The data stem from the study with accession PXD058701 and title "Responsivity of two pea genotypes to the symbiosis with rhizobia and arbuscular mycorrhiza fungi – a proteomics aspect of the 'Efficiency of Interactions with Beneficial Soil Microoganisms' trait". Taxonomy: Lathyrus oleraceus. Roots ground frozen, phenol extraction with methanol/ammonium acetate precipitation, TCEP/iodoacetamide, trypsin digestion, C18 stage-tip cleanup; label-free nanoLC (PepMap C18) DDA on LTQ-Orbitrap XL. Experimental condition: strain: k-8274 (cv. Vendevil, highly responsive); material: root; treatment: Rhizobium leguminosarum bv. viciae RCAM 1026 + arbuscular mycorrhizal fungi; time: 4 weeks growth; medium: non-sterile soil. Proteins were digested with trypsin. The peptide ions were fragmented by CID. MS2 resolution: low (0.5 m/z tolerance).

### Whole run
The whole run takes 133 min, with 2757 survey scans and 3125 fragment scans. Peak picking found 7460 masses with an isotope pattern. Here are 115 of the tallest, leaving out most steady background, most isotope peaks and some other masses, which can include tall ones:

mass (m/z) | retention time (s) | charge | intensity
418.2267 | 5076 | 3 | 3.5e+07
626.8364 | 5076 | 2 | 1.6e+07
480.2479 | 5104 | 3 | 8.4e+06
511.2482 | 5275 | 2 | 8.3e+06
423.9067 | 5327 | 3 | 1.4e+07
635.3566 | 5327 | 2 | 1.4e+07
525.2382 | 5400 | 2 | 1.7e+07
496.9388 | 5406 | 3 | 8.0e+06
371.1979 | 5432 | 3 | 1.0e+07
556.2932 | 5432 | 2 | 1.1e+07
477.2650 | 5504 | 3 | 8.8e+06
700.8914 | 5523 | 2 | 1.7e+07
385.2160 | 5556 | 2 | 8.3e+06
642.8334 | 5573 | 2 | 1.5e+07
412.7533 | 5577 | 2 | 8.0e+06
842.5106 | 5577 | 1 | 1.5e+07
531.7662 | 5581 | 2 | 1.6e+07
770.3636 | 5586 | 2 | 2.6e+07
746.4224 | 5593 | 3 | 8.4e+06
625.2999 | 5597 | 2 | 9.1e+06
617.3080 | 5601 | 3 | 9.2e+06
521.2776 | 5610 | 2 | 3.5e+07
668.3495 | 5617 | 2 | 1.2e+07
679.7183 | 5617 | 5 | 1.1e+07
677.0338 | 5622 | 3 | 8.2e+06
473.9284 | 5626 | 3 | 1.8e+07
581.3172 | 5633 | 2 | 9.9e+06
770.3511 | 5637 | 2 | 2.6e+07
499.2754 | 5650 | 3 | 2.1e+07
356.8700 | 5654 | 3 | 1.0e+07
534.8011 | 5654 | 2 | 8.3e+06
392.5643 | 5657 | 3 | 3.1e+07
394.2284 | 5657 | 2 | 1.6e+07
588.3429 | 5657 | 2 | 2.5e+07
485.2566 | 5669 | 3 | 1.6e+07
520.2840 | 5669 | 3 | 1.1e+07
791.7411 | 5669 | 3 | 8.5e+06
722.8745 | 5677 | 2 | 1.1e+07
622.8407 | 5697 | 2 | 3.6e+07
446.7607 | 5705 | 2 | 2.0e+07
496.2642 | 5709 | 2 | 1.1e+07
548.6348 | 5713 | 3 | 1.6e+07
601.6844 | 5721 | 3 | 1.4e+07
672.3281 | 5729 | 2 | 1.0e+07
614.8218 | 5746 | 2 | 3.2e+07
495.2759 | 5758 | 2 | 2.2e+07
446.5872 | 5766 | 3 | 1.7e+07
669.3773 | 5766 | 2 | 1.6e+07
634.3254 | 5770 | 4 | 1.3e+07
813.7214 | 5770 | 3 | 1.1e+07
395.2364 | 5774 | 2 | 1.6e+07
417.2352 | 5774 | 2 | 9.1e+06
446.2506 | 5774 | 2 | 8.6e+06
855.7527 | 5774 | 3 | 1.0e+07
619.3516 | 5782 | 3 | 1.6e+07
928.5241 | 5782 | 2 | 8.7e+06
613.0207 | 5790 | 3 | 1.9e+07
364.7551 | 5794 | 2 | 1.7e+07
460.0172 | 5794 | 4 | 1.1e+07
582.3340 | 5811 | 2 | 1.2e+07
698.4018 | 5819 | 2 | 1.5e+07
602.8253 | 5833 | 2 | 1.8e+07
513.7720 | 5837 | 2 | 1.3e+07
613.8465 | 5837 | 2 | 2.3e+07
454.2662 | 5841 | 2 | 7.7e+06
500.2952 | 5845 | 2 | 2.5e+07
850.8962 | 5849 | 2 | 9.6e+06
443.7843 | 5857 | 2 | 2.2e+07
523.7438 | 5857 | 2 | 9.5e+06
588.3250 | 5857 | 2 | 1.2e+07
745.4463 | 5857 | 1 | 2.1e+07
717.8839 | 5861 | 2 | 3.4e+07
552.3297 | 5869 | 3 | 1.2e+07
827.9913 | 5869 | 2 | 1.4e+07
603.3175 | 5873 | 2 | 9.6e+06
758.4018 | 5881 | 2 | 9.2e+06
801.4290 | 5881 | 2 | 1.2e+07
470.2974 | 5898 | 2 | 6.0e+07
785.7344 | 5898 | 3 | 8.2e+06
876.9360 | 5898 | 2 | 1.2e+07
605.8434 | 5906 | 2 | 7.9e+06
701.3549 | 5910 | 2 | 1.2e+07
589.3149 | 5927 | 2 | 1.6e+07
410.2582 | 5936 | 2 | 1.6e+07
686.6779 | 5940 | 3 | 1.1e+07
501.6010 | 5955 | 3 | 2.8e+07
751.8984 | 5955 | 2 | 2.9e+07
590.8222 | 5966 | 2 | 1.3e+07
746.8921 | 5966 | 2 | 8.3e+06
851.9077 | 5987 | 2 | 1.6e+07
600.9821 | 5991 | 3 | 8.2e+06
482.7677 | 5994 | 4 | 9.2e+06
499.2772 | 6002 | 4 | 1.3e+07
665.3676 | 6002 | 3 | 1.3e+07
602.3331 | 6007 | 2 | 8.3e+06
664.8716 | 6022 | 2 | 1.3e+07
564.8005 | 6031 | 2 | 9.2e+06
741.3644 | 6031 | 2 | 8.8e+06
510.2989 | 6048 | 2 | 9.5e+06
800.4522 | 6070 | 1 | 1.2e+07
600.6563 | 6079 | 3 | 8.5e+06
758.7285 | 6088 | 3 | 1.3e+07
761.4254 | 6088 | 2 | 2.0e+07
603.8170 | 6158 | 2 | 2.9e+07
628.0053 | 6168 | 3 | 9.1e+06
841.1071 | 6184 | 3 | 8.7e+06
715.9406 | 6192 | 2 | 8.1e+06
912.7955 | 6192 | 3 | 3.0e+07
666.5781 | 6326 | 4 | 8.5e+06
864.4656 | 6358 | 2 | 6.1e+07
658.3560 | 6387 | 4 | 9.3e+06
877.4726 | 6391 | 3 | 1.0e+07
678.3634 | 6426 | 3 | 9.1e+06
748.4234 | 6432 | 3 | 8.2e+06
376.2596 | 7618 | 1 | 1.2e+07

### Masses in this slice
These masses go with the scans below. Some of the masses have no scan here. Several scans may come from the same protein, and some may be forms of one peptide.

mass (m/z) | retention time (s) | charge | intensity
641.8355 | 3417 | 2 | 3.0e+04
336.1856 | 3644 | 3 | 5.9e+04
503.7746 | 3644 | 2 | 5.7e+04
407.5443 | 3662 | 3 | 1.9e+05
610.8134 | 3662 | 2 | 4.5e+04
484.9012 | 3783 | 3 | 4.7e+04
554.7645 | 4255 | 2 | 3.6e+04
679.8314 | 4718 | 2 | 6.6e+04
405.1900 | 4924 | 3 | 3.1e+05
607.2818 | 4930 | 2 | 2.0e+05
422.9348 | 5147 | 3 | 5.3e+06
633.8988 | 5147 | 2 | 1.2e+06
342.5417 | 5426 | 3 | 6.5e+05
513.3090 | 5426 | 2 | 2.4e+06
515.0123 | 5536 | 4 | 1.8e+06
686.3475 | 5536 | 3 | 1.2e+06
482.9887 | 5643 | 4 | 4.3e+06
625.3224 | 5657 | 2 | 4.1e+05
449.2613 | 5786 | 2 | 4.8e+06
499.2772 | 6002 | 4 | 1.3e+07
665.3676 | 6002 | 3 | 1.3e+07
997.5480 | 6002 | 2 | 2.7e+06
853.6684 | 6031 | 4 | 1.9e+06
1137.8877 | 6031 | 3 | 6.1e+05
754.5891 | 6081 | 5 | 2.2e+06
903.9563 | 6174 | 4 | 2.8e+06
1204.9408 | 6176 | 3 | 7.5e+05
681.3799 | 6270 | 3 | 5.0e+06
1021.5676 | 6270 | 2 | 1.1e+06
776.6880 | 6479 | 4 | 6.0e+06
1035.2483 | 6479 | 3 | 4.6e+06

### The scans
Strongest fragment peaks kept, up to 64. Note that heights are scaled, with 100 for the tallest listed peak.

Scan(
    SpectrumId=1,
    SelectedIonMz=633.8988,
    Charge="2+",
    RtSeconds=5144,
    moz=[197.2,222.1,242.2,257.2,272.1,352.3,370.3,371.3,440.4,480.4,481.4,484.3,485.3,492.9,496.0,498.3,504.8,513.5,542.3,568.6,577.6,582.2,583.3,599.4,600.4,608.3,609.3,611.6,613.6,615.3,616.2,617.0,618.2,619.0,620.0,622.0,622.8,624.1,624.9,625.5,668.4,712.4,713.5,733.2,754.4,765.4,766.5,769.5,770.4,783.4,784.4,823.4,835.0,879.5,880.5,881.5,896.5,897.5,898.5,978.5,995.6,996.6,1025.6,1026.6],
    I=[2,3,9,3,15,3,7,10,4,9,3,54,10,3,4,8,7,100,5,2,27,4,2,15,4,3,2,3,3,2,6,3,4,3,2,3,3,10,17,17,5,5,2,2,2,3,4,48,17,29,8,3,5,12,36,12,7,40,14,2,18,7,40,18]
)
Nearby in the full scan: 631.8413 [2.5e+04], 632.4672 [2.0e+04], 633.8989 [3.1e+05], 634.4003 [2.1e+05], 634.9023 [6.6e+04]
Peptide candidates:
1. IKKQGLDIVPR (confidence 99%)
Assigned peaks: 272.1 [y2] | 371.3 [y3] | 484.3 [y4] | 599.4 [y5] | 712.4 [y6] | 769.5 [y7] | 897.5 [y8] | 1025.6 [y9] | 513.5 [y9^2] | 577.6 [y10^2] | 242.2 [b2] | 370.3 [b3] | 498.3 [b4] | 668.4 [b6] | 783.4 [b7] | 896.5 [b8] | 995.6 [b9] | 582.2 [y5-NH3] | 880.5 [y8-NH3] | 352.3 [b3-H2O] | 480.4 [b4-H2O] | 765.4 [b7-H2O] | 766.5 [b7-NH3] | 978.5 [b9-NH3] | 879.5 [b8-NH3 or y8-H2O] | 624.9 [p-H2O^2] | 485.3 [y4 iso1] | 600.4 [y5 iso1] | 713.5 [y6 iso1] | 770.4 [y7 iso1] | 784.4 [b7 iso1] | 881.5 [y8-NH3 iso1] | 898.5 [y8 iso1] | 996.6 [b9 iso1] | 1026.6 [y9 iso1]

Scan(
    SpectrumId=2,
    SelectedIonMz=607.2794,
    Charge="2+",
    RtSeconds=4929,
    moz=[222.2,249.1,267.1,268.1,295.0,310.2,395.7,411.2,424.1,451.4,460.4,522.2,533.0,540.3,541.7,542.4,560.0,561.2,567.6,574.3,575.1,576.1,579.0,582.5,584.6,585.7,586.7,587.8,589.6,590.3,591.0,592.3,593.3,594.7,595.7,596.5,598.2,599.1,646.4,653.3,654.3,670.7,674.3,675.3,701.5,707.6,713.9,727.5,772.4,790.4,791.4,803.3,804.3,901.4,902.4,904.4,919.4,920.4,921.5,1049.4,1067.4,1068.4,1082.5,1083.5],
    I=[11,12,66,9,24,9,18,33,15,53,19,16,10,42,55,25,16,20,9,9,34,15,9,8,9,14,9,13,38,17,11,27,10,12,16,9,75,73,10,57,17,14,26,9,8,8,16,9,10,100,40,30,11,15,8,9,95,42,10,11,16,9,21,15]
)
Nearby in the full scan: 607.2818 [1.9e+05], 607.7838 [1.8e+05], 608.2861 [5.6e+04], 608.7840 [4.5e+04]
Peptide candidates:
1. MYEHIETYK (confidence 99%)
Assigned peaks: 310.2 [y2] | 411.2 [y3] | 540.3 [y4] | 653.3 [y5] | 790.4 [y6] | 395.7 [y6^2] | 919.4 [y7] | 460.4 [y7^2] | 1082.5 [y8] | 541.7 [y8^2] | 295.0 [b2] | 424.1 [b3] | 561.2 [b4] | 674.3 [b5] | 803.3 [b6] | 904.4 [b7] | 1067.4 [b8] | 522.2 [y4-H2O] | 772.4 [y6-H2O] | 901.4 [y7-H2O] | 1049.4 [b8-H2O] | 267.1 [a2] | 598.2 [p-H2O^2] | 654.3 [y5 iso1] | 675.3 [b5 iso1] | 791.4 [y6 iso1] | 804.3 [b6 iso1] | 920.4 [y7 iso1] | 1068.4 [b8 iso1] | 1083.5 [y8 iso1]

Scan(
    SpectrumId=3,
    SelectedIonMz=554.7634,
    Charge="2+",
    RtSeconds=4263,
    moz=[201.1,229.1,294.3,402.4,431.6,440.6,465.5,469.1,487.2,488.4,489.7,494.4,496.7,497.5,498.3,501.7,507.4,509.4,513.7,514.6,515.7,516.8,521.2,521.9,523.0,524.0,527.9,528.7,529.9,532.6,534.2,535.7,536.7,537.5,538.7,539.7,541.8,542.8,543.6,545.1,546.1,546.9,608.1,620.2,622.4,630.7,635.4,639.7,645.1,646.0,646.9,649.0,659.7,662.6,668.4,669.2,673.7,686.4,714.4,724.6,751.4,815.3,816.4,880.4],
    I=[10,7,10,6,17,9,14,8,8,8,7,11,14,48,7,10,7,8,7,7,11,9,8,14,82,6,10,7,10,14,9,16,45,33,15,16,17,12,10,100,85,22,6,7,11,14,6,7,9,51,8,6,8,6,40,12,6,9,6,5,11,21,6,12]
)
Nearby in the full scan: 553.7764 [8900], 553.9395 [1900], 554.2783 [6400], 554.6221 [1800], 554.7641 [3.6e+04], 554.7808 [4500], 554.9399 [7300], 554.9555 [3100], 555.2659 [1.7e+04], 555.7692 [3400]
Peptide candidates:
1. DLEEKAEM[Oxidation]K (confidence 99%)
Assigned peaks: 294.3 [y2] | 494.4 [y4] | 622.4 [y5] | 751.4 [y6] | 880.4 [y7] | 497.5 [y8^2] | 229.1 [b2] | 487.2 [b4] | 686.4 [b6] | 815.3 [b7] | 469.1 [b4-H2O] | 201.1 [a2] | 816.4 [b7 iso1]

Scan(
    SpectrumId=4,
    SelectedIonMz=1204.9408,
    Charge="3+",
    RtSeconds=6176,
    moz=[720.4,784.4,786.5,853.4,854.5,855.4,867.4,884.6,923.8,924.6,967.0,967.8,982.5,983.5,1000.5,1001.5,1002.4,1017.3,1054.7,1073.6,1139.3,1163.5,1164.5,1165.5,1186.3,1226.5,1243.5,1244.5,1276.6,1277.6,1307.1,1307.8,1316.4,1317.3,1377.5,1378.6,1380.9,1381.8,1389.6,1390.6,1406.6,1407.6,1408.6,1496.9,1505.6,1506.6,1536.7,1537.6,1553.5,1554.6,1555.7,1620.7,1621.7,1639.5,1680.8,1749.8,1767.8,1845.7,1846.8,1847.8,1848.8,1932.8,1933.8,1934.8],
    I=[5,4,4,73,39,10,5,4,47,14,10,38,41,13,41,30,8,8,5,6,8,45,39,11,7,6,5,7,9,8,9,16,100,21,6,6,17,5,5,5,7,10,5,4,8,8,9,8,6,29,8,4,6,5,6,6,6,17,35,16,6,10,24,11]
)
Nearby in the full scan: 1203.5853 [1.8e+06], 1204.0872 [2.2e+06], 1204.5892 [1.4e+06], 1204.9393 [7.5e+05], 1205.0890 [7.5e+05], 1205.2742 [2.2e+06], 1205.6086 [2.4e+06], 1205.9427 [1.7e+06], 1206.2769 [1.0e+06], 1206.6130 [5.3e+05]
Peptide candidates:
1. VVHGIDVFDPKFNIVSPGADQTIYFPYTETSR (confidence 90%)
Assigned peaks: 853.4 [y7] | 1000.5 [y8] | 1163.5 [y9] | 1276.6 [y10] | 1377.5 [y11] | 1620.7 [y13] | 1845.7 [y16] | 923.8 [y16^2] | 1932.8 [y17] | 967.0 [y17^2] | 1316.4 [y23^2] | 1496.9 [y26^2] | 1554.6 [y27^2] | 1639.5 [y29^2] | 1139.3 [y30^3] | 720.4 [b7] | 867.4 [b8] | 982.5 [b9] | 1680.8 [b15] | 1767.8 [b16] | 884.6 [b16^2] | 1054.7 [b20^2] | 1380.9 [b25^2] | 1749.8 [b16-H2O] | 1307.1 [b24^2 or y23-H2O^2] | 854.5 [y7 iso1] | 1001.5 [y8 iso1] | 1164.5 [y9 iso1] | 1277.6 [y10 iso1] | 1378.6 [y11 iso1]

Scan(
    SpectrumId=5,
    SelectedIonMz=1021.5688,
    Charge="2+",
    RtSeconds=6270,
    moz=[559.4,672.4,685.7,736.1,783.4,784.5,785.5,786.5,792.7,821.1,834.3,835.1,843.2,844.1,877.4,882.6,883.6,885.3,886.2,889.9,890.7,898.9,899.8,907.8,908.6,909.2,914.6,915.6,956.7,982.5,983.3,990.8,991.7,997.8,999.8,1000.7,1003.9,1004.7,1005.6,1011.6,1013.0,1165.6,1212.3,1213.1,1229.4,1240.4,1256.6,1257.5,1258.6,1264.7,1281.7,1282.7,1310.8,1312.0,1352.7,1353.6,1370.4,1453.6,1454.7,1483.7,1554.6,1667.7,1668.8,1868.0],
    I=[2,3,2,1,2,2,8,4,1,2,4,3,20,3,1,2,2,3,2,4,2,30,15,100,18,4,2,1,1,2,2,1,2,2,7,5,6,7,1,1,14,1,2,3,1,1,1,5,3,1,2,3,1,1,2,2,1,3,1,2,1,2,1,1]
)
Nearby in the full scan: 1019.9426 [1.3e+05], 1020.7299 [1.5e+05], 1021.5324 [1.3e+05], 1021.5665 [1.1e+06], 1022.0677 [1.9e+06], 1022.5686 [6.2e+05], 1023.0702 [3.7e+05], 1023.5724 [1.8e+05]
Peptide candidates:
1. LDETLTANRNEILALLSR (confidence 99%)
Assigned peaks: 672.4 [y6] | 785.5 [y7] | 843.2 [y15^2] | 907.8 [y16^2] | 1257.5 [b11] | 1281.7 [y11-NH3] | 783.4 [y14-H2O^2] | 898.9 [y16-H2O^2 or y16-NH3^2] | 786.5 [y7 iso1] | 1258.6 [b11 iso1]

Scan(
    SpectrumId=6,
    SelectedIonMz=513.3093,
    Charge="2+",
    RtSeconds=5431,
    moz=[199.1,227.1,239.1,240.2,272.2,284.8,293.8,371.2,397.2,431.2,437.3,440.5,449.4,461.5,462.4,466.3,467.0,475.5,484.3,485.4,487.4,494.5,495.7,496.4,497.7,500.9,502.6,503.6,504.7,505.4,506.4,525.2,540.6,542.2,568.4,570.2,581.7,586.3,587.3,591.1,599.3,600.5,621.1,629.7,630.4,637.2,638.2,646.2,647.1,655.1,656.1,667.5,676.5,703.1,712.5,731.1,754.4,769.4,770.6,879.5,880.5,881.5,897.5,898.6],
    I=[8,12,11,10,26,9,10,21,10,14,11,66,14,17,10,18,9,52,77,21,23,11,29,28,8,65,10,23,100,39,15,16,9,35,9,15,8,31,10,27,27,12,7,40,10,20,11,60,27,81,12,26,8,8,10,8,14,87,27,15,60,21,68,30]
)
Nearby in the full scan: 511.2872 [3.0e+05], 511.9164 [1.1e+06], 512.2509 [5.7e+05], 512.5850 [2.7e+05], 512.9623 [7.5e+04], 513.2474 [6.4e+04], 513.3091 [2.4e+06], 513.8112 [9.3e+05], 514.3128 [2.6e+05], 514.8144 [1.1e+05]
Compared with scan 1, this peptide measures about 241.18 Da lighter. The peaks in common include that scan's y2, y3, y4, y5, y6, y7 and y8. Moved by the same mass: that scan's b7 to 542.2 (b5 here), b9 to 754.4 (b7 here).
Peptide candidates:
1. KQGLDIVPR (confidence 99%)
Assigned peaks: 272.2 [y2] | 371.2 [y3] | 484.3 [y4] | 599.3 [y5] | 712.5 [y6] | 769.4 [y7] | 897.5 [y8] | 449.4 [y8^2] | 542.2 [b5] | 754.4 [b7] | 879.5 [y8-H2O] | 239.1 [b2-H2O] | 525.2 [b5-NH3] | 504.7 [p-H2O^2] | 485.4 [y4 iso1] | 600.5 [y5 iso1] | 770.6 [y7 iso1] | 898.6 [y8 iso1]

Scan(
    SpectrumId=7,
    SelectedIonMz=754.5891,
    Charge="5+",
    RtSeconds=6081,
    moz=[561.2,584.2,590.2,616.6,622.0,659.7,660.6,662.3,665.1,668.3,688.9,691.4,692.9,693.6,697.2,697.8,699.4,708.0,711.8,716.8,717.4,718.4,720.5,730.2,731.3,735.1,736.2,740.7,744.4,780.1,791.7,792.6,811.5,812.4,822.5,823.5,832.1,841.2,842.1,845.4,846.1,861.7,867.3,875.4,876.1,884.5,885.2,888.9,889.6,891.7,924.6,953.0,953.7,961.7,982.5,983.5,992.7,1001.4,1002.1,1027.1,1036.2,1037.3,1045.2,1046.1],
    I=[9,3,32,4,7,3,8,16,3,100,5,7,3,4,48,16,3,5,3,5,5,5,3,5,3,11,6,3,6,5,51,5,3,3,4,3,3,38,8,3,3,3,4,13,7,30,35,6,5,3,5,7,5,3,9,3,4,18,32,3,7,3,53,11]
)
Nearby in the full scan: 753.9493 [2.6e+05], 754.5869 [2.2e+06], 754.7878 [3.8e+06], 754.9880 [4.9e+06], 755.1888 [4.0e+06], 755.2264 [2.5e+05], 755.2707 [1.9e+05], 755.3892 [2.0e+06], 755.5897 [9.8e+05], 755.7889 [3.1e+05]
Against scan 4, this peptide measures about 156.11 Da heavier. Shared peaks include scan 4's b7, b9 and b16^2. Shifted by that mass, divided by the ion's charge: that scan's y16^2 to 1001.4 (y17^2 here), y17^2 to 1045.2 (y18^2 here).
Peptide candidates:
1. VVHGIDVFDPKFNIVSPGADQTIYFPYTETSRR (confidence 90%)
Assigned peaks: 1001.4 [y17^2] | 668.3 [y17^3] | 1045.2 [y18^2] | 697.2 [y18^3] | 720.5 [b7] | 982.5 [b9] | 735.1 [b13^2] | 791.7 [b14^2] | 841.2 [b15^2] | 884.5 [b16^2] | 590.2 [b16^3] | 875.4 [b16-H2O^2] | 662.3 [y17-H2O^3 or y17-NH3^3] | 983.5 [b9 iso1]

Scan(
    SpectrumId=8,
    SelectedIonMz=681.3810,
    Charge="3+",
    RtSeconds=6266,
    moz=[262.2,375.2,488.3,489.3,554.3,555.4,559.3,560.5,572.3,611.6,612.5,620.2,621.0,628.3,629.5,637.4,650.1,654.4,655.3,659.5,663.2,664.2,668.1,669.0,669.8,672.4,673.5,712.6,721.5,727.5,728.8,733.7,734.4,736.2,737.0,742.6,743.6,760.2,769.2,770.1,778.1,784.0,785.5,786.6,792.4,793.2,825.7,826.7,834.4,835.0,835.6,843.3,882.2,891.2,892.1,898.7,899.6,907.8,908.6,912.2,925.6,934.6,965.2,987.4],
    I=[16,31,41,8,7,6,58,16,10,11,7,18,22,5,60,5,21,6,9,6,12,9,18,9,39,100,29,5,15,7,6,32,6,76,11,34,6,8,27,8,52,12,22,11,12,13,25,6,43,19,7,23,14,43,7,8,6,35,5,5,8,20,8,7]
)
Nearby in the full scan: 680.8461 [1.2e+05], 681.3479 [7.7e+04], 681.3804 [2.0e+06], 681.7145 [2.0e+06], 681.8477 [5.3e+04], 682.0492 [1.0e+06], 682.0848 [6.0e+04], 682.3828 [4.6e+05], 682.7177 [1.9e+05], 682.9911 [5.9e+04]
The same neutral mass as scan 5, at another charge and at about the same time. Recurring here: scan 5's y6, y7, y15^2 and y16^2.
Peptide candidates:
1. LDETLTANRNEILALLSR (confidence 99%)
Assigned peaks: 262.2 [y2] | 375.2 [y3] | 488.3 [y4] | 559.3 [y5] | 672.4 [y6] | 785.5 [y7] | 650.1 [y11^2] | 736.2 [y13^2] | 792.4 [y14^2] | 843.3 [y15^2] | 907.8 [y16^2] | 965.2 [y17^2] | 572.3 [b5] | 629.5 [b11^2] | 742.6 [b13^2] | 778.1 [b14^2] | 834.4 [b15^2] | 891.2 [b16^2] | 934.6 [b17^2] | 654.4 [y6-H2O] | 554.3 [b5-H2O] | 655.3 [b6-H2O] | 825.7 [b15-H2O^2] | 925.6 [b17-H2O^2] | 489.3 [y4 iso1] | 560.5 [y5 iso1] | 673.5 [y6 iso1] | 786.6 [y7 iso1]

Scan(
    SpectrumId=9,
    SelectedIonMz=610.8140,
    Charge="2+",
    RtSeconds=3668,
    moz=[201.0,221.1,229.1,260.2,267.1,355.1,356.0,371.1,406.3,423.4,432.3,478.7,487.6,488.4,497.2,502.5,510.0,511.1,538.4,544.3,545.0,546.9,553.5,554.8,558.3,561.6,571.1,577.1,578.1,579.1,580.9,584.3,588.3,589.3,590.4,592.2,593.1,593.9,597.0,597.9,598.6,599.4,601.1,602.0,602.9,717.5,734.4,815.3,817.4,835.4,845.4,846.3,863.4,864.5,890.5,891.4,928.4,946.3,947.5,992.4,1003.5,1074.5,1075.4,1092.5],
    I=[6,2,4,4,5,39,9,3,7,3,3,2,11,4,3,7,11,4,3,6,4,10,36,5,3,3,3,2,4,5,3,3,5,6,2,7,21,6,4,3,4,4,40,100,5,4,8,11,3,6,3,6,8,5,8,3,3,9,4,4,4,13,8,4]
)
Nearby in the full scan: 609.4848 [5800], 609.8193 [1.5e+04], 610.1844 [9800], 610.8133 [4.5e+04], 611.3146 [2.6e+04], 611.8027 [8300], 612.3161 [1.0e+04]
Relative to scan 3, this peptide measures about 112.10 Da heavier. The peaks in common include scan 3's b2 and b7. Moved by the same mass, divided by the ion's charge: scan 3's y2 to 406.3 (y3 here), y5 to 734.4 (y6 here), y6 to 863.4 (y7 here), y7 to 992.4 (y8 here), y8^2 to 553.5 (y9^2 here).
Peptide candidates:
1. DLEEKAEMKK (confidence 99%)
Assigned peaks: 406.3 [y3] | 734.4 [y6] | 863.4 [y7] | 992.4 [y8] | 553.5 [y9^2] | 229.1 [b2] | 815.3 [b7] | 946.3 [b8] | 1074.5 [b9] | 588.3 [y5-H2O] | 589.3 [y5-NH3] | 845.4 [y7-H2O] | 487.6 [y8-H2O^2] | 928.4 [b8-H2O] | 201.0 [a2] | 602.0 [p-H2O^2] | 590.4 [y5-NH3 iso1] | 864.5 [y7 iso1] | 947.5 [b8 iso1] | 1075.4 [b9 iso1]

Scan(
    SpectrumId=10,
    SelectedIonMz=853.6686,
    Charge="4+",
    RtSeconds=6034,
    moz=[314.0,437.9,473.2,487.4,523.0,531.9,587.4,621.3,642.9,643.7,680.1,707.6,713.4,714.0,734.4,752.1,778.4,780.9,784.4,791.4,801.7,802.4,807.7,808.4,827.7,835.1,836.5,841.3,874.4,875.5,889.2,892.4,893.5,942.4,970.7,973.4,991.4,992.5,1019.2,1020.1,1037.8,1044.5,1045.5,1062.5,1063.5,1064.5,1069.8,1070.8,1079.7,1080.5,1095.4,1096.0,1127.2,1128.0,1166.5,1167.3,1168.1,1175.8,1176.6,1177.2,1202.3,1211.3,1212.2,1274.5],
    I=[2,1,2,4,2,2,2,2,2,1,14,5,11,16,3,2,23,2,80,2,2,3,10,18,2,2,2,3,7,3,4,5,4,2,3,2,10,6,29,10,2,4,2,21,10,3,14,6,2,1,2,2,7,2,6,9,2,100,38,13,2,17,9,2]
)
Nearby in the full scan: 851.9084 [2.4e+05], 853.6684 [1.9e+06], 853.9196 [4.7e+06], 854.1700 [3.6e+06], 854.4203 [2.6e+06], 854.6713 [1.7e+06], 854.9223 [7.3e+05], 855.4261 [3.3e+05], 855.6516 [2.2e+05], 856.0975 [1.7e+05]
Peptide candidates:
1. KAEEYLGTVAPDTPYSEFEHRFQEIGLER (confidence 99%)
Assigned peaks: 642.9 [y10^2] | 889.2 [y14^2] | 970.7 [y15^2] | 1019.2 [y16^2] | 1069.8 [y17^2] | 713.4 [y17^3] | 1127.2 [y18^2] | 1175.8 [y19^2] | 784.4 [y19^3] | 621.3 [b5] | 734.4 [b6] | 791.4 [b7] | 892.4 [b8] | 1062.5 [b10] | 1166.5 [y19-H2O^2] | 1044.5 [b10-H2O] | 807.7 [y20^3 or b21^3] | 991.4 [y8 or b9] | 1211.3 [y20^2 or b21^2] | 893.5 [b8 iso1] | 1063.5 [b10 iso1]

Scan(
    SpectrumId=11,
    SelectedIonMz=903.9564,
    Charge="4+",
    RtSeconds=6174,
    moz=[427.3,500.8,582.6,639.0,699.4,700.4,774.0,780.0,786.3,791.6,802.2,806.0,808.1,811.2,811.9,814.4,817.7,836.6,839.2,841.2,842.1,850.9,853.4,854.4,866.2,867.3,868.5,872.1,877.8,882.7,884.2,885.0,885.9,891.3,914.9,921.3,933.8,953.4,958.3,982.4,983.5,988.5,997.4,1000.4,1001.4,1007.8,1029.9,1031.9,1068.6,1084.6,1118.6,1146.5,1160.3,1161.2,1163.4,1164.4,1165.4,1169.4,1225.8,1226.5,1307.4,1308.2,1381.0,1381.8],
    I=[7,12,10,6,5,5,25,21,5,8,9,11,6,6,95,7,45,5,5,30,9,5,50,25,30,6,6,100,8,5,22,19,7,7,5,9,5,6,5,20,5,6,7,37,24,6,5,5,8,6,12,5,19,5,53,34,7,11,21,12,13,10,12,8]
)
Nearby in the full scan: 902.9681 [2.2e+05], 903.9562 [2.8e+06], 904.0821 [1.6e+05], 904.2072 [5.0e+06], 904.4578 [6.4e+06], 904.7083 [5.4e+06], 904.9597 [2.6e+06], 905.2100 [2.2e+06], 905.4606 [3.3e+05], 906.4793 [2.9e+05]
The same neutral mass as scan 4, in a different charge state and at about the same time. The peaks in common include scan 4's b9, b25^2, y7, y8 and y9.
Peptide candidates:
1. VVHGIDVFDPKFNIVSPGADQTIYFPYTETSR (confidence 90%)
Assigned peaks: 853.4 [y7] | 427.3 [y7^2] | 1000.4 [y8] | 500.8 [y8^2] | 1163.4 [y9] | 582.6 [y9^2] | 982.4 [b9] | 791.6 [b14^2] | 841.2 [b15^2] | 1118.6 [b21^2] | 1169.4 [b22^2] | 780.0 [b22^3] | 1225.8 [b23^2] | 817.7 [b23^3] | 872.1 [b24^3] | 1381.0 [b25^2] | 1146.5 [y9-NH3] | 1160.3 [b22-H2O^2] | 1307.4 [b24^2 or y23-H2O^2] | 854.4 [y7 iso1] | 983.5 [b9 iso1] | 1001.4 [y8 iso1] | 1164.4 [y9 iso1]

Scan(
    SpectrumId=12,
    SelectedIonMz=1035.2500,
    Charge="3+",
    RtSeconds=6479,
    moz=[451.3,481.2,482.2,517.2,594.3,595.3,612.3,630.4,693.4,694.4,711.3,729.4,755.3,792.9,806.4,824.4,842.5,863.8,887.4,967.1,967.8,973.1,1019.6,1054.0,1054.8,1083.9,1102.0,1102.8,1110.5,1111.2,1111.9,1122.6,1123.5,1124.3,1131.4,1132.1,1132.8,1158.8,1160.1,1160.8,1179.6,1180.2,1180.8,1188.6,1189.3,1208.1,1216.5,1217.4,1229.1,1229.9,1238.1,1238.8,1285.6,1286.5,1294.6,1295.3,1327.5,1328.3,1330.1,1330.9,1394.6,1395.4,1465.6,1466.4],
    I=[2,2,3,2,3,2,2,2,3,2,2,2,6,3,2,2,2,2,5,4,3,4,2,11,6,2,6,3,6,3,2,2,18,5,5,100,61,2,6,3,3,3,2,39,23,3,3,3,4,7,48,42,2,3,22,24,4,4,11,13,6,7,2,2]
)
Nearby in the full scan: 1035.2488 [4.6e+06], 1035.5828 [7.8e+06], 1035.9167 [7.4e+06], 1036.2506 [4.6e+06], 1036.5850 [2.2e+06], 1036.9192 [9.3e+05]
Peptide candidates:
1. STQEAIVLPPWVALAVRPRPGVWEYLR (confidence 90%)
Assigned peaks: 451.3 [y3] | 1132.1 [y19^2] | 1188.6 [y20^2] | 1238.1 [y21^2] | 1294.6 [y22^2] | 1330.1 [y23^2] | 517.2 [b5] | 630.4 [b6] | 729.4 [b7] | 842.5 [b8] | 1123.5 [y19-NH3^2] | 612.3 [b6-H2O] | 711.3 [b7-H2O]

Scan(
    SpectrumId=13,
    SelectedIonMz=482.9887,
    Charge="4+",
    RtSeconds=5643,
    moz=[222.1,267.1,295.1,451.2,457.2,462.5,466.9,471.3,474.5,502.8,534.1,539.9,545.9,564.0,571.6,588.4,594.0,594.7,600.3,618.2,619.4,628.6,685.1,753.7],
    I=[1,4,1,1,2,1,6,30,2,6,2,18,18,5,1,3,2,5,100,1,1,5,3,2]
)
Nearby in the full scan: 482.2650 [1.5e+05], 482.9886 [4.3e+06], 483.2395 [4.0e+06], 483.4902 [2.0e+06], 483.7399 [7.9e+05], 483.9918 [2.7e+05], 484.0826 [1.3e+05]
Peptide candidates:
1. MYEHIETYKLNGQFR (confidence 99%)
Assigned peaks: 564.0 [y9^2] | 628.6 [y10^2] | 685.1 [y11^2] | 753.7 [y12^2] | 502.8 [y12^3] | 545.9 [y13^3] | 600.3 [y14^3] | 534.1 [b8^2] | 267.1 [a2] | 539.9 [y13-H2O^3 or y13-NH3^3]

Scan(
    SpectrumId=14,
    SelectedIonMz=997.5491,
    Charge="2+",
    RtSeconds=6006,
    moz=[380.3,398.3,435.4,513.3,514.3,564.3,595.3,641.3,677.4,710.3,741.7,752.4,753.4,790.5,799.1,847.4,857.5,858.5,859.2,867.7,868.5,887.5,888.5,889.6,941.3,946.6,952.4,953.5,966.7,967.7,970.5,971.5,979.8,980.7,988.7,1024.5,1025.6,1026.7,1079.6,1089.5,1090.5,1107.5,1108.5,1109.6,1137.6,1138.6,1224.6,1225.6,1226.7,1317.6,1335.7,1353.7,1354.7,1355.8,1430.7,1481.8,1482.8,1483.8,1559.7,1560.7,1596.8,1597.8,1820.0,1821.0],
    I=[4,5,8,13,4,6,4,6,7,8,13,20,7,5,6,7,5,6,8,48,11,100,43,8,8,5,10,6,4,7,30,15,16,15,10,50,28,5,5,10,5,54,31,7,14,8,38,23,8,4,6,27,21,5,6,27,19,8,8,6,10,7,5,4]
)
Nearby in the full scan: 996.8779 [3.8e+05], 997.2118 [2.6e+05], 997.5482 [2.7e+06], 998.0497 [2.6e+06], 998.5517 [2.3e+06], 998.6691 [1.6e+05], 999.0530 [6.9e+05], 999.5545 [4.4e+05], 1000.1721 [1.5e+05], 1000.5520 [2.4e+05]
Peptide candidates:
1. LFHDKESLHPLLEFLR (confidence 99%)
Assigned peaks: 435.4 [y3] | 564.3 [y4] | 677.4 [y5] | 790.5 [y6] | 887.5 [y7] | 1024.5 [y8] | 1137.6 [y9] | 1224.6 [y10] | 1353.7 [y11] | 1481.8 [y12] | 741.7 [y12^2] | 1596.8 [y13] | 799.1 [y13^2] | 867.7 [y14^2] | 398.3 [b3] | 513.3 [b4] | 641.3 [b5] | 857.5 [b7] | 970.5 [b8] | 1107.5 [b9] | 1317.6 [b11] | 1430.7 [b12] | 1559.7 [b13] | 1820.0 [b15] | 1335.7 [y11-H2O] | 858.5 [y14-H2O^2] | 380.3 [b3-H2O] | 752.4 [b6-H2O] | 952.4 [b8-H2O] | 1089.5 [b9-H2O] | 1079.6 [a9] | 988.7 [p-H2O^2] | 514.3 [b4 iso1] | 888.5 [y7 iso1] | 971.5 [b8 iso1] | 1025.6 [y8 iso1] | 1108.5 [b9 iso1] | 1138.6 [y9 iso1] | 1225.6 [y10 iso1] | 1354.7 [y11 iso1] | 1482.8 [y12 iso1] | 1560.7 [b13 iso1] | 1597.8 [y13 iso1] | 1821.0 [b15 iso1]

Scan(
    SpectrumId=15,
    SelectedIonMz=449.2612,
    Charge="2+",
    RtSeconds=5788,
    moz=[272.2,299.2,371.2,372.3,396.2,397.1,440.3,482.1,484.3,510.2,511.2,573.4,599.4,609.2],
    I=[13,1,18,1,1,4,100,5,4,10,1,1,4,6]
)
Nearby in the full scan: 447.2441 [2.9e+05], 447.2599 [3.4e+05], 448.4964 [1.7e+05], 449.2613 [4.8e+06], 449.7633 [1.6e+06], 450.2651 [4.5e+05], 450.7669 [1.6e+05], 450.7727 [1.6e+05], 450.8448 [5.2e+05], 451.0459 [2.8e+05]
Relative to scan 6, the neutral mass is about 128.10 Da lighter. The peaks in common include scan 6's y2, y3, y4 and y5.
Peptide candidates:
1. QGLDIVPR (confidence 99%)
Assigned peaks: 272.2 [y2] | 371.2 [y3] | 484.3 [y4] | 599.4 [y5] | 396.2 [b4-H2O] | 397.1 [b4-NH3] | 510.2 [b5-NH3] | 609.2 [b6-NH3] | 440.3 [p-H2O^2] | 372.3 [y3 iso1] | 511.2 [b5-NH3 iso1]

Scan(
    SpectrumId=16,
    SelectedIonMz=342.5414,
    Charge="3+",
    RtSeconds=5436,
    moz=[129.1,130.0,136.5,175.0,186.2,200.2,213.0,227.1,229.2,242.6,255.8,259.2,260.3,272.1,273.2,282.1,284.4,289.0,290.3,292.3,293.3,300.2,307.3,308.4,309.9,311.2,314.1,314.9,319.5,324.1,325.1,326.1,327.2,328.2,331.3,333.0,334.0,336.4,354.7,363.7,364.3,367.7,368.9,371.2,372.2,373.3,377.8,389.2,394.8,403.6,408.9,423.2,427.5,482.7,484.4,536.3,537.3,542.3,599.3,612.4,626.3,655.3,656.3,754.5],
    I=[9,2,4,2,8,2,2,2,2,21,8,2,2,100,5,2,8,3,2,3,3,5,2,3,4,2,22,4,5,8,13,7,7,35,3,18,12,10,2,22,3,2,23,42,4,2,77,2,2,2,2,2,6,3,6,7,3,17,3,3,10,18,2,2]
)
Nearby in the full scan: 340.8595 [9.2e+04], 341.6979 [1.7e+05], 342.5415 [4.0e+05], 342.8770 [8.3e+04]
Same neutral mass as scan 6, at another charge and at about the same time. Recurring here: that scan's b5, b7, y3, y4 and y5.
Peptide candidates:
1. KQGLDIVPR (confidence 99%)
Assigned peaks: 175.0 [y1] | 371.2 [y3] | 484.4 [y4] | 242.6 [y4^2] | 599.3 [y5] | 300.2 [y5^2] | 129.1 [b2^2] | 314.1 [b3] | 542.3 [b5] | 655.3 [b6] | 328.2 [b6^2] | 754.5 [b7] | 377.8 [b7^2] | 368.9 [b7-H2O^2] | 229.2 [a2] | 272.1 [y2 or b5^2] | 372.2 [y3 iso1] | 656.3 [b6 iso1]

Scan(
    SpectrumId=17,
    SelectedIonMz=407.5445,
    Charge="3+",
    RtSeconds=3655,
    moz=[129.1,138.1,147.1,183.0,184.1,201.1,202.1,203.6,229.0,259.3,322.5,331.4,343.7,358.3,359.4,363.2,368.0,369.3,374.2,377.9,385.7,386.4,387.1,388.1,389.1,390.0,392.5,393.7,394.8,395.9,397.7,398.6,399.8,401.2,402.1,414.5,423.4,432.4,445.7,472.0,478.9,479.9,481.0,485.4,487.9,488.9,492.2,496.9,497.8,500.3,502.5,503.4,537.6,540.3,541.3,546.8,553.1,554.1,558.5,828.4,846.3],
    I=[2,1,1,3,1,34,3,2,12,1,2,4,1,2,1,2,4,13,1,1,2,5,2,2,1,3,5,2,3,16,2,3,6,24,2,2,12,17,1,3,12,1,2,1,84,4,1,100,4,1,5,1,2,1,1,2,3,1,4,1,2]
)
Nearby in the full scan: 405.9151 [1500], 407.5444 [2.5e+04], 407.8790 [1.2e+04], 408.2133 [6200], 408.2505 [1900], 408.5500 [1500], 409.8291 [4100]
Peptide candidates:
1. DLEEKAEMKK (confidence 98%)
Assigned peaks: 203.6 [y3^2] | 368.0 [y6^2] | 432.4 [y7^2] | 496.9 [y8^2] | 369.3 [y9^3] | 229.0 [b2] | 423.4 [y7-H2O^2] | 487.9 [y8-H2O^2] | 201.1 [a2]

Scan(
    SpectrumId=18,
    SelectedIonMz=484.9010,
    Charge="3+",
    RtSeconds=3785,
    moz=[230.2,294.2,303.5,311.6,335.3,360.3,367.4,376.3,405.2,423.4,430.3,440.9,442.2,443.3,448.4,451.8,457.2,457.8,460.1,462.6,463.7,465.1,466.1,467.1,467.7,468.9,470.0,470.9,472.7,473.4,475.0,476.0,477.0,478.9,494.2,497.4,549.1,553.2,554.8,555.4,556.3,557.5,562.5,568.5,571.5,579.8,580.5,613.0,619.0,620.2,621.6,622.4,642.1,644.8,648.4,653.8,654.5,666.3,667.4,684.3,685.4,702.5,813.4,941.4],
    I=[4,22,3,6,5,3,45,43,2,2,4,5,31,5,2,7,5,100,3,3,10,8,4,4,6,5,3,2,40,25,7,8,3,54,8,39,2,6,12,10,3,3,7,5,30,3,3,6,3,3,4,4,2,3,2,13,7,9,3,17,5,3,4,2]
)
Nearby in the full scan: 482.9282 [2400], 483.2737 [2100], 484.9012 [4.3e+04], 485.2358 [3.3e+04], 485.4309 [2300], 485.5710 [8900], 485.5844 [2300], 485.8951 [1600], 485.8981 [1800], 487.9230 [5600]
Relative to scan 3, this peptide measures about 344.17 Da heavier. Recurring here: scan 3's y2, y4, y5 and y8^2.
Peptide candidates:
1. ESKDLEEKAEM[Oxidation]K (confidence 99%)
Assigned peaks: 294.2 [y2] | 494.2 [y4] | 622.4 [y5] | 376.3 [y6^2] | 440.9 [y7^2] | 497.4 [y8^2] | 554.8 [y9^2] | 619.0 [y10^2] | 460.1 [b4] | 405.2 [y3-H2O] | 367.4 [y6-H2O^2] | 684.3 [b6-H2O] | 571.5 [b10-H2O^2] | 442.2 [y11^3 or b4-H2O] | 478.9 [p-H2O^3] | 685.4 [b6-H2O iso1]

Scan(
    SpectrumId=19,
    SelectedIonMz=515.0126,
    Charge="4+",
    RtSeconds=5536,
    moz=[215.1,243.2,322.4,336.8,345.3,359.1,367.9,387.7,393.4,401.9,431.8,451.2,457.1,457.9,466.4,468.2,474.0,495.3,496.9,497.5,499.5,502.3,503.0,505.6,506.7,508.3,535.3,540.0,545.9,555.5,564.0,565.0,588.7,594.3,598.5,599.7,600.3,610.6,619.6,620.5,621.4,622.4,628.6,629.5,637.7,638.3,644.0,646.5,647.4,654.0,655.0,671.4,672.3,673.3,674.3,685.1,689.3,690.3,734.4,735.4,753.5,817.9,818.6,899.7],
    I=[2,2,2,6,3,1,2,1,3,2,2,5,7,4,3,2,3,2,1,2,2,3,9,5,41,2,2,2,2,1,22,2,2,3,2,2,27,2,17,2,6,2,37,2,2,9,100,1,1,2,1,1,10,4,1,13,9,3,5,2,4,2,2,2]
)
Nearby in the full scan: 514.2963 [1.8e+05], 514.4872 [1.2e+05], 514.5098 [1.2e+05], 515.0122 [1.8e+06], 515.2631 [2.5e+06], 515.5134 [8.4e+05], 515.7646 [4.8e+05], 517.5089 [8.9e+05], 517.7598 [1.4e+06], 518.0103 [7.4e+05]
Compared with scan 13, this peptide measures about 128.10 Da heavier. Recurring here: that scan's y9^2, y11^2, y12^2, y12^3 and y14^3.
Peptide candidates:
1. KMYEHIETYKLNGQFR (confidence 99%)
Assigned peaks: 621.4 [y5] | 734.4 [y6] | 564.0 [y9^2] | 685.1 [y11^2] | 753.5 [y12^2] | 503.0 [y12^3] | 817.9 [y13^2] | 899.7 [y14^2] | 600.3 [y14^3] | 644.0 [y15^3] | 689.3 [b5] | 466.4 [b7^2] | 243.2 [b2-NH3] | 672.3 [b5-NH3] | 619.6 [y10-H2O^2 or y10-NH3^2] | 628.6 [y10^2 or b15^3] | 622.4 [y5 iso1] | 673.3 [b5-NH3 iso1] | 690.3 [b5 iso1] | 735.4 [y6 iso1]

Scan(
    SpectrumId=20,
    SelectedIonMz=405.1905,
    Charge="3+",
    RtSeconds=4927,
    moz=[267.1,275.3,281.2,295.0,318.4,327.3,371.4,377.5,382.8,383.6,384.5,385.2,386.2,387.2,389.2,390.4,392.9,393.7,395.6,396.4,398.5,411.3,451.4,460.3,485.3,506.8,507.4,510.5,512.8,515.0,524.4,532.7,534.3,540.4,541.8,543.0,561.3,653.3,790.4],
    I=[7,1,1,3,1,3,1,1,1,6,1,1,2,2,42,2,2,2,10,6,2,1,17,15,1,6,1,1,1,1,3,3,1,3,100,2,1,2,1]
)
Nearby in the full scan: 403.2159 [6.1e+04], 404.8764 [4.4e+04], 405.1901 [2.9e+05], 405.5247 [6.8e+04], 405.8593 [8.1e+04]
Same neutral mass as scan 2, in a different charge state and at about the same time. The peaks in common include scan 2's b2, y4, y6^2, y7^2 and y8^2.
Peptide candidates:
1. MYEHIETYK (confidence 99%)
Assigned peaks: 540.4 [y4] | 327.3 [y5^2] | 395.6 [y6^2] | 460.3 [y7^2] | 541.8 [y8^2] | 295.0 [b2] | 451.4 [y7-H2O^2] | 267.1 [a2]

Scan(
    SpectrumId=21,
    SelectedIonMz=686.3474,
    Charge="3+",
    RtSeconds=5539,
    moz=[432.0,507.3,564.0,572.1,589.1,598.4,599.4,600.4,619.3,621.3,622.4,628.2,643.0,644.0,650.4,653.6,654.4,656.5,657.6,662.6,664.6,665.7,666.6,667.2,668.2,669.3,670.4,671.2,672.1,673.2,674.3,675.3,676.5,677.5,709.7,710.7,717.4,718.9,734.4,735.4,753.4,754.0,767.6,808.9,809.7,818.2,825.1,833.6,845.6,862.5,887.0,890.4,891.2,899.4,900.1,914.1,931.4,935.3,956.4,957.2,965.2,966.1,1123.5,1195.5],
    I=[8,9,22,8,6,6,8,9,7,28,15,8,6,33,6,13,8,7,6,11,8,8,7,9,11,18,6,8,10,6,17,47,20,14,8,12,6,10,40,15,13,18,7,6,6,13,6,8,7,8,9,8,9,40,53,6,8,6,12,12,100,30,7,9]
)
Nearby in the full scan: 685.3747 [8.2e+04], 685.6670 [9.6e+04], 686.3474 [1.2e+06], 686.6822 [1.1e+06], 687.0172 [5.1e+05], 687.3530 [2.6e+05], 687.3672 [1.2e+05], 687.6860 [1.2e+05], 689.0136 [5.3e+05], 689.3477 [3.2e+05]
The same neutral mass as scan 19, at another charge and at about the same time. Recurring here: that scan's y5, y6, y9^2, y12^2, y13^2, y14^2 and y15^3.
Peptide candidates:
1. KMYEHIETYKLNGQFR (confidence 99%)
Assigned peaks: 507.3 [y4] | 621.3 [y5] | 734.4 [y6] | 862.5 [y7] | 564.0 [y9^2] | 753.4 [y12^2] | 818.2 [y13^2] | 899.4 [y14^2] | 965.2 [y15^2] | 644.0 [y15^3] | 931.4 [b7] | 1195.5 [b9] | 598.4 [b9^2] | 662.6 [b10^2] | 718.9 [b11^2] | 717.4 [y6-NH3] | 671.2 [b5-H2O] | 622.4 [y5 iso1] | 735.4 [y6 iso1]

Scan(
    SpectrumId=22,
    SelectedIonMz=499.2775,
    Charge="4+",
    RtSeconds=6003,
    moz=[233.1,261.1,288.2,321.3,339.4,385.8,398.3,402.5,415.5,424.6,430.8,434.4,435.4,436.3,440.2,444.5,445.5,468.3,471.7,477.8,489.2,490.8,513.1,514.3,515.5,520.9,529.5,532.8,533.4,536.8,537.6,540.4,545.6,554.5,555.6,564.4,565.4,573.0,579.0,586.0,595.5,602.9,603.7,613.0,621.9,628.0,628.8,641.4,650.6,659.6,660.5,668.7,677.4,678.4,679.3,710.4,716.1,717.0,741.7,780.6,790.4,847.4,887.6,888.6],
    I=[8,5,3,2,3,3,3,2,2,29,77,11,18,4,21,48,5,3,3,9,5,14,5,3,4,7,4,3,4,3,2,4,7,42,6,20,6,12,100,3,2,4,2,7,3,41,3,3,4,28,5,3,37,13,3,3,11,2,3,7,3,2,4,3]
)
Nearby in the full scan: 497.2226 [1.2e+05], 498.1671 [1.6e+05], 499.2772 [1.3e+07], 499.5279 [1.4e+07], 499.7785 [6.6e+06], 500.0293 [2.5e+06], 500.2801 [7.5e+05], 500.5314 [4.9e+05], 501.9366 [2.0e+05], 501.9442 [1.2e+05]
The same neutral mass as scan 14, in a different charge state and at about the same time. Recurring here: that scan's b3, b5, y3, y4, y5 and y7.
Peptide candidates:
1. LFHDKESLHPLLEFLR (confidence 99%)
Assigned peaks: 288.2 [y2] | 435.4 [y3] | 564.4 [y4] | 677.4 [y5] | 887.6 [y7] | 444.5 [y7^2] | 579.0 [y14^3] | 628.0 [y15^3] | 261.1 [b2] | 398.3 [b3] | 641.4 [b5] | 554.5 [b9^2] | 659.6 [b11^2] | 440.2 [b11^3] | 716.1 [b12^2] | 477.8 [b12^3] | 436.3 [y3 iso1] | 565.4 [y4 iso1] | 678.4 [y5 iso1] | 888.6 [y7 iso1]

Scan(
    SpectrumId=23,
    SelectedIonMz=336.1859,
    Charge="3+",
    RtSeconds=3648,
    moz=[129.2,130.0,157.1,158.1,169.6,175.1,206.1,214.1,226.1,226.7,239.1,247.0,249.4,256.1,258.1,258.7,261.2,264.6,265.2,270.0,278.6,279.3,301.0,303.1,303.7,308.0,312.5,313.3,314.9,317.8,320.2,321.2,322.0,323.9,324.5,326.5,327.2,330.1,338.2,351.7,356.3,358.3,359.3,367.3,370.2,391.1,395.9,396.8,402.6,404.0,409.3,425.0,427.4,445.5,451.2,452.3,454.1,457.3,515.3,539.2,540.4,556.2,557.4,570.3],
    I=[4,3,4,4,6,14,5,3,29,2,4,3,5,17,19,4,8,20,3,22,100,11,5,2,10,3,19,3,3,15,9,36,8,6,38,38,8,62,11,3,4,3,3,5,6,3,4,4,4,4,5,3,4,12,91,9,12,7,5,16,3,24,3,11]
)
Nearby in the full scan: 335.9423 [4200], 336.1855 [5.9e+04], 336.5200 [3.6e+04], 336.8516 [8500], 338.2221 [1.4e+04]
Peptide candidates:
1. VRNGELYR (confidence 99%)
Assigned peaks: 175.1 [y1] | 338.2 [y2] | 451.2 [y3] | 226.1 [y3^2] | 454.1 [y7^2] | 256.1 [b2] | 370.2 [b3] | 556.2 [b5] | 278.6 [b5^2] | 320.2 [y2-H2O] | 239.1 [b2-NH3] | 330.1 [p-H2O^3] | 452.3 [y3 iso1]

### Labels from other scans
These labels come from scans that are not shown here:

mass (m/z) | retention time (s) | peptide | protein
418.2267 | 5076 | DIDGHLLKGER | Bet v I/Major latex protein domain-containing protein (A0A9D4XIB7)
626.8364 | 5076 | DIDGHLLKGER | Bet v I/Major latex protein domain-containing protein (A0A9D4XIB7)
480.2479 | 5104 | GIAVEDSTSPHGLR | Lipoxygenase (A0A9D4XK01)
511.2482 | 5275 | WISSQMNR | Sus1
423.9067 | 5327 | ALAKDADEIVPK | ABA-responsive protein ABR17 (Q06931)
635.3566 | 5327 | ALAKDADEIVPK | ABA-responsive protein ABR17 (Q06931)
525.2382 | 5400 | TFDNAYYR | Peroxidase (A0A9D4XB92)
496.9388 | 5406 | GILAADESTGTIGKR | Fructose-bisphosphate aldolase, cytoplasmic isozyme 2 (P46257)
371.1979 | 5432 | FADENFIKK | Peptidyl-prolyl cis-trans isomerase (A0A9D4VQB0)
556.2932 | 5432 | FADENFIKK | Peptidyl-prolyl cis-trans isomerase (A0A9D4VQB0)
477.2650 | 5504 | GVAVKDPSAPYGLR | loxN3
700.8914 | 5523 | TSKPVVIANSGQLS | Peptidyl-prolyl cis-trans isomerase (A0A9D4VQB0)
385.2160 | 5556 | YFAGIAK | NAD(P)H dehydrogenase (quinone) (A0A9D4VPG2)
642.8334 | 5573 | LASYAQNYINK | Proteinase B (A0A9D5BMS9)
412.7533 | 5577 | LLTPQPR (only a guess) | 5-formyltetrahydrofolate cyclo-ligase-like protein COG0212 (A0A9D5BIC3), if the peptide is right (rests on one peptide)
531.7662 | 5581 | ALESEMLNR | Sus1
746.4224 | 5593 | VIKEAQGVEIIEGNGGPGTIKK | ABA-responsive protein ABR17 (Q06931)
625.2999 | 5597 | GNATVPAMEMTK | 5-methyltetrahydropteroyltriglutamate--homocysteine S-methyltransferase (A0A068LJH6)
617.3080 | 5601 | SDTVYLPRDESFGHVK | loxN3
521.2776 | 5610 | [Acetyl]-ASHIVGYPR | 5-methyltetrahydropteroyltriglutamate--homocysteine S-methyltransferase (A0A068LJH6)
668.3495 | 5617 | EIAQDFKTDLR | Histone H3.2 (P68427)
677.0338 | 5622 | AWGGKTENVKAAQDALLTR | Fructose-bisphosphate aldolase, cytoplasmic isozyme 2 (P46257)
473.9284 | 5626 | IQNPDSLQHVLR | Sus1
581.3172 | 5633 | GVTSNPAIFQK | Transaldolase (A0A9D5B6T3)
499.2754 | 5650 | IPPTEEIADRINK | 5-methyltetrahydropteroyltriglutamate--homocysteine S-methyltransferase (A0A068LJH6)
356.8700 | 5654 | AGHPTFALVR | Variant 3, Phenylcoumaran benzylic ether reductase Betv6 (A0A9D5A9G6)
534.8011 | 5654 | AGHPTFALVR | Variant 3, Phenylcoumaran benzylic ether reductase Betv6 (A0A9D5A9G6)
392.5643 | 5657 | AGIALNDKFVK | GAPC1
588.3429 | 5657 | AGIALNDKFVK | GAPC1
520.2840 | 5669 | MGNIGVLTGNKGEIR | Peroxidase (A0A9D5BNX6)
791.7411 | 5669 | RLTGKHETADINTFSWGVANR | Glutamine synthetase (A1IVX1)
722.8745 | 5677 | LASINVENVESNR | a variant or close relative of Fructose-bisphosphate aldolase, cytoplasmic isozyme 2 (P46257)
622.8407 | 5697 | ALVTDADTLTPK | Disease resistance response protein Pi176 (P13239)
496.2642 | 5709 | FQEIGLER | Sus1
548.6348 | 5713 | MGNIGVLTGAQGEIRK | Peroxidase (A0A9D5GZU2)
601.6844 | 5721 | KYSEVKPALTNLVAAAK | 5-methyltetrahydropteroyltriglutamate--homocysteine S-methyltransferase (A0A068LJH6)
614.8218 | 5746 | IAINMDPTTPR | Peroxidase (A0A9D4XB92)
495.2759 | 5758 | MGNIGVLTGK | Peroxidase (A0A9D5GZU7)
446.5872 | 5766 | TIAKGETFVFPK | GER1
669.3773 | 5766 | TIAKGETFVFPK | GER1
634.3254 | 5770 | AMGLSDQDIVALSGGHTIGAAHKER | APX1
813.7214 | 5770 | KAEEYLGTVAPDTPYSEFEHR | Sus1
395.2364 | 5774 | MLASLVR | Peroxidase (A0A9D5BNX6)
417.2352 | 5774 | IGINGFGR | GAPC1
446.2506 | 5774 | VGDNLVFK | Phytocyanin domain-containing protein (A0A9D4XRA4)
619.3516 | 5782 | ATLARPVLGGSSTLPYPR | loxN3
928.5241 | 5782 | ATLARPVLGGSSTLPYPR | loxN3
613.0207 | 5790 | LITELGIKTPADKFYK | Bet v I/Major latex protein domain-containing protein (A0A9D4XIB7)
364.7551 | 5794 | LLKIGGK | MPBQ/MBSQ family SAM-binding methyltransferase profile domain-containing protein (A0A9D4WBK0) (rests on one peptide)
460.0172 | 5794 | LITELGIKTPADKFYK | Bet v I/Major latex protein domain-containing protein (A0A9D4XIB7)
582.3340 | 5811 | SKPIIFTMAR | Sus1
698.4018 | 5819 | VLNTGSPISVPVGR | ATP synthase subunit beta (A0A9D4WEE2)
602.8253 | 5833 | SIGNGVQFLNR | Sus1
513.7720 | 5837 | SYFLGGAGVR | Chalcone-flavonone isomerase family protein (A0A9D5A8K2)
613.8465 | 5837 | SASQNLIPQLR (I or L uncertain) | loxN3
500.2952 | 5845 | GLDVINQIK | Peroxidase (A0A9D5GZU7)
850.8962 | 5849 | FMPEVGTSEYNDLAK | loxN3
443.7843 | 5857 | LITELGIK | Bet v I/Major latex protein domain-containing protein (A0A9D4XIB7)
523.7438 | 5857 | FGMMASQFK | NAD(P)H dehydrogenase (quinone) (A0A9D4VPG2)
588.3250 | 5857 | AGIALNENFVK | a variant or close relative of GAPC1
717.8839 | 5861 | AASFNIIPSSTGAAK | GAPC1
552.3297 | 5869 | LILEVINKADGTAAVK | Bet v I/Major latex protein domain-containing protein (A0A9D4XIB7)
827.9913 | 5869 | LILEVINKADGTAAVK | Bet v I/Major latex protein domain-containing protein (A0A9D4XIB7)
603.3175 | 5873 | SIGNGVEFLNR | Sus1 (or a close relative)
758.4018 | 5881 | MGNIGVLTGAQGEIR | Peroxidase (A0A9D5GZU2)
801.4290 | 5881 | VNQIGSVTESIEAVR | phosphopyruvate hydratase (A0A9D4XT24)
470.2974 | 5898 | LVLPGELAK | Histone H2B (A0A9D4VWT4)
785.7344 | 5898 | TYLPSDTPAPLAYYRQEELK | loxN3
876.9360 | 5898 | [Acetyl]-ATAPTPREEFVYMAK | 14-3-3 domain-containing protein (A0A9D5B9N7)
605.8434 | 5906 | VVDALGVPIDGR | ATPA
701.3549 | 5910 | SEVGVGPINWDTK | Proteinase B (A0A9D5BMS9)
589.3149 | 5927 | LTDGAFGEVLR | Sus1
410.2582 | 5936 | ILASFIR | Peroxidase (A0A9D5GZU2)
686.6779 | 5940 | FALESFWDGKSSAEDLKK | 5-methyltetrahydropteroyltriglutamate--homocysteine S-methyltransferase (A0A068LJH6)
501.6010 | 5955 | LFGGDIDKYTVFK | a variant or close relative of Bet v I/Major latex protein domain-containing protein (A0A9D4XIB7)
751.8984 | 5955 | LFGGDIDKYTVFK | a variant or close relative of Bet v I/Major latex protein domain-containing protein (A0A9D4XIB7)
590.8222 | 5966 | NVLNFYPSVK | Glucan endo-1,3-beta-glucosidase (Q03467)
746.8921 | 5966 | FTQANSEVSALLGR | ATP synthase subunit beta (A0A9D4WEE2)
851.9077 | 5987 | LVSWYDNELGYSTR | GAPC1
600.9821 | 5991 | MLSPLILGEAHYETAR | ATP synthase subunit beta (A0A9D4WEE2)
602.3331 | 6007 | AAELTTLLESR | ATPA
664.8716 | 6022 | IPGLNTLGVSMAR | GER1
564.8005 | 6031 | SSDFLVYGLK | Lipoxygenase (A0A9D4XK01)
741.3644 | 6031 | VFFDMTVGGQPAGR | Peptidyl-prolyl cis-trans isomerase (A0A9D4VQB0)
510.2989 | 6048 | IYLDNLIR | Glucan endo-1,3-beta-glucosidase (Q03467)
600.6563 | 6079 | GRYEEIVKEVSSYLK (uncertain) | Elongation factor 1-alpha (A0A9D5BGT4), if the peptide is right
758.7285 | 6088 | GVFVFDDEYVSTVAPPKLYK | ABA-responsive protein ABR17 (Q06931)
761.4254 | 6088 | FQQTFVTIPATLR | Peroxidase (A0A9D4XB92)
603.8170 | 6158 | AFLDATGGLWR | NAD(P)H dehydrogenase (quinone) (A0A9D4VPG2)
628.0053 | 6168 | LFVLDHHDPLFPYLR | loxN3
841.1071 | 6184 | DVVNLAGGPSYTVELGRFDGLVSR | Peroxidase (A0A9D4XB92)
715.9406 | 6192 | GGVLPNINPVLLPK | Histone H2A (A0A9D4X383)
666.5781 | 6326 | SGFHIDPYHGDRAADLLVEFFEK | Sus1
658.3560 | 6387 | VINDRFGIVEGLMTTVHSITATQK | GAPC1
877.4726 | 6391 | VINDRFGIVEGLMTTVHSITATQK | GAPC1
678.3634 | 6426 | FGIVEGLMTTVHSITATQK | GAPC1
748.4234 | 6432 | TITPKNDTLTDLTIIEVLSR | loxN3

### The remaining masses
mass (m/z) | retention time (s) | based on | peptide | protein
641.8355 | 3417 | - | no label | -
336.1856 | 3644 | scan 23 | VRNGELYR | Sus1
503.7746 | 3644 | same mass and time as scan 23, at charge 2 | VRNGELYR | Sus1
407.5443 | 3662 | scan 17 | DLEEKAEMKK | Sus1
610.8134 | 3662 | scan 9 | DLEEKAEMKK | Sus1
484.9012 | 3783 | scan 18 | ESKDLEEKAEM[Oxidation]K | Sus1
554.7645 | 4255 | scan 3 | DLEEKAEM[Oxidation]K | Sus1
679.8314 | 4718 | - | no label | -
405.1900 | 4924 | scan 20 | MYEHIETYK | Sus1
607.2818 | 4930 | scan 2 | MYEHIETYK | Sus1
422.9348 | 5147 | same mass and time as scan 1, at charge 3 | IKKQGLDIVPR | Sus1
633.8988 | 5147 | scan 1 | IKKQGLDIVPR | Sus1
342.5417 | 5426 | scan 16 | KQGLDIVPR | Sus1
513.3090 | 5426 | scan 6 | KQGLDIVPR | Sus1
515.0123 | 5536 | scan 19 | KMYEHIETYKLNGQFR | Sus1
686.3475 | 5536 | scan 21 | KMYEHIETYKLNGQFR | Sus1
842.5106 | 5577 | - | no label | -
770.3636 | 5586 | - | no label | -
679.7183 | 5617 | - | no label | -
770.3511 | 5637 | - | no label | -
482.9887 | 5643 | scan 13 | MYEHIETYKLNGQFR | Sus1
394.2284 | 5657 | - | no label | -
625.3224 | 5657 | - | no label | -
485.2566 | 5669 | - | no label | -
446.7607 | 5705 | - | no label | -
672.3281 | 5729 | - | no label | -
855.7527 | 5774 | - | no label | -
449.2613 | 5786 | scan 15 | QGLDIVPR | Sus1
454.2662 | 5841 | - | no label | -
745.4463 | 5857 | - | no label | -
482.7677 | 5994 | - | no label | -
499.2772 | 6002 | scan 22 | LFHDKESLHPLLEFLR | Sus1
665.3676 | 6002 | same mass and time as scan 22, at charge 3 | LFHDKESLHPLLEFLR | Sus1
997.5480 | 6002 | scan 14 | LFHDKESLHPLLEFLR | Sus1
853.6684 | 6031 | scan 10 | KAEEYLGTVAPDTPYSEFEHRFQEIGLER | Sus1
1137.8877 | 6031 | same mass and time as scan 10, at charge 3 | KAEEYLGTVAPDTPYSEFEHRFQEIGLER | Sus1
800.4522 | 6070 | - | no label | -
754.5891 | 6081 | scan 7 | VVHGIDVFDPKFNIVSPGADQTIYFPYTETSRR | Sus1
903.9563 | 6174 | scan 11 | VVHGIDVFDPKFNIVSPGADQTIYFPYTETSR | Sus1
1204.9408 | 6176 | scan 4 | VVHGIDVFDPKFNIVSPGADQTIYFPYTETSR | Sus1
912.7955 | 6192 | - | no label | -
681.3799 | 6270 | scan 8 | LDETLTANRNEILALLSR | Sus1
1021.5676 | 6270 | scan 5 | LDETLTANRNEILALLSR | Sus1
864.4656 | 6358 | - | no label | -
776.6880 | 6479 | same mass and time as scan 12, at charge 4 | STQEAIVLPPWVALAVRPRPGVWEYLR | Sus1
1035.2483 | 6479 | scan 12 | STQEAIVLPPWVALAVRPRPGVWEYLR | Sus1
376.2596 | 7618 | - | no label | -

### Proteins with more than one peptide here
- Scans 1, 2, 3, 4, 5, 6, 7, 8, 9, 10, 11, 12, 13, 14, 15, 16, 17, 18, 19, 20, 21, 22 and 23: 16 peptides of Sucrose synthase (Sus1, Q9T0M9). These scans cover residues 16-33, 73-99, 168-183, 210-238, 321-331, 508-540, 614-641 and 650-657 of its 806 residues.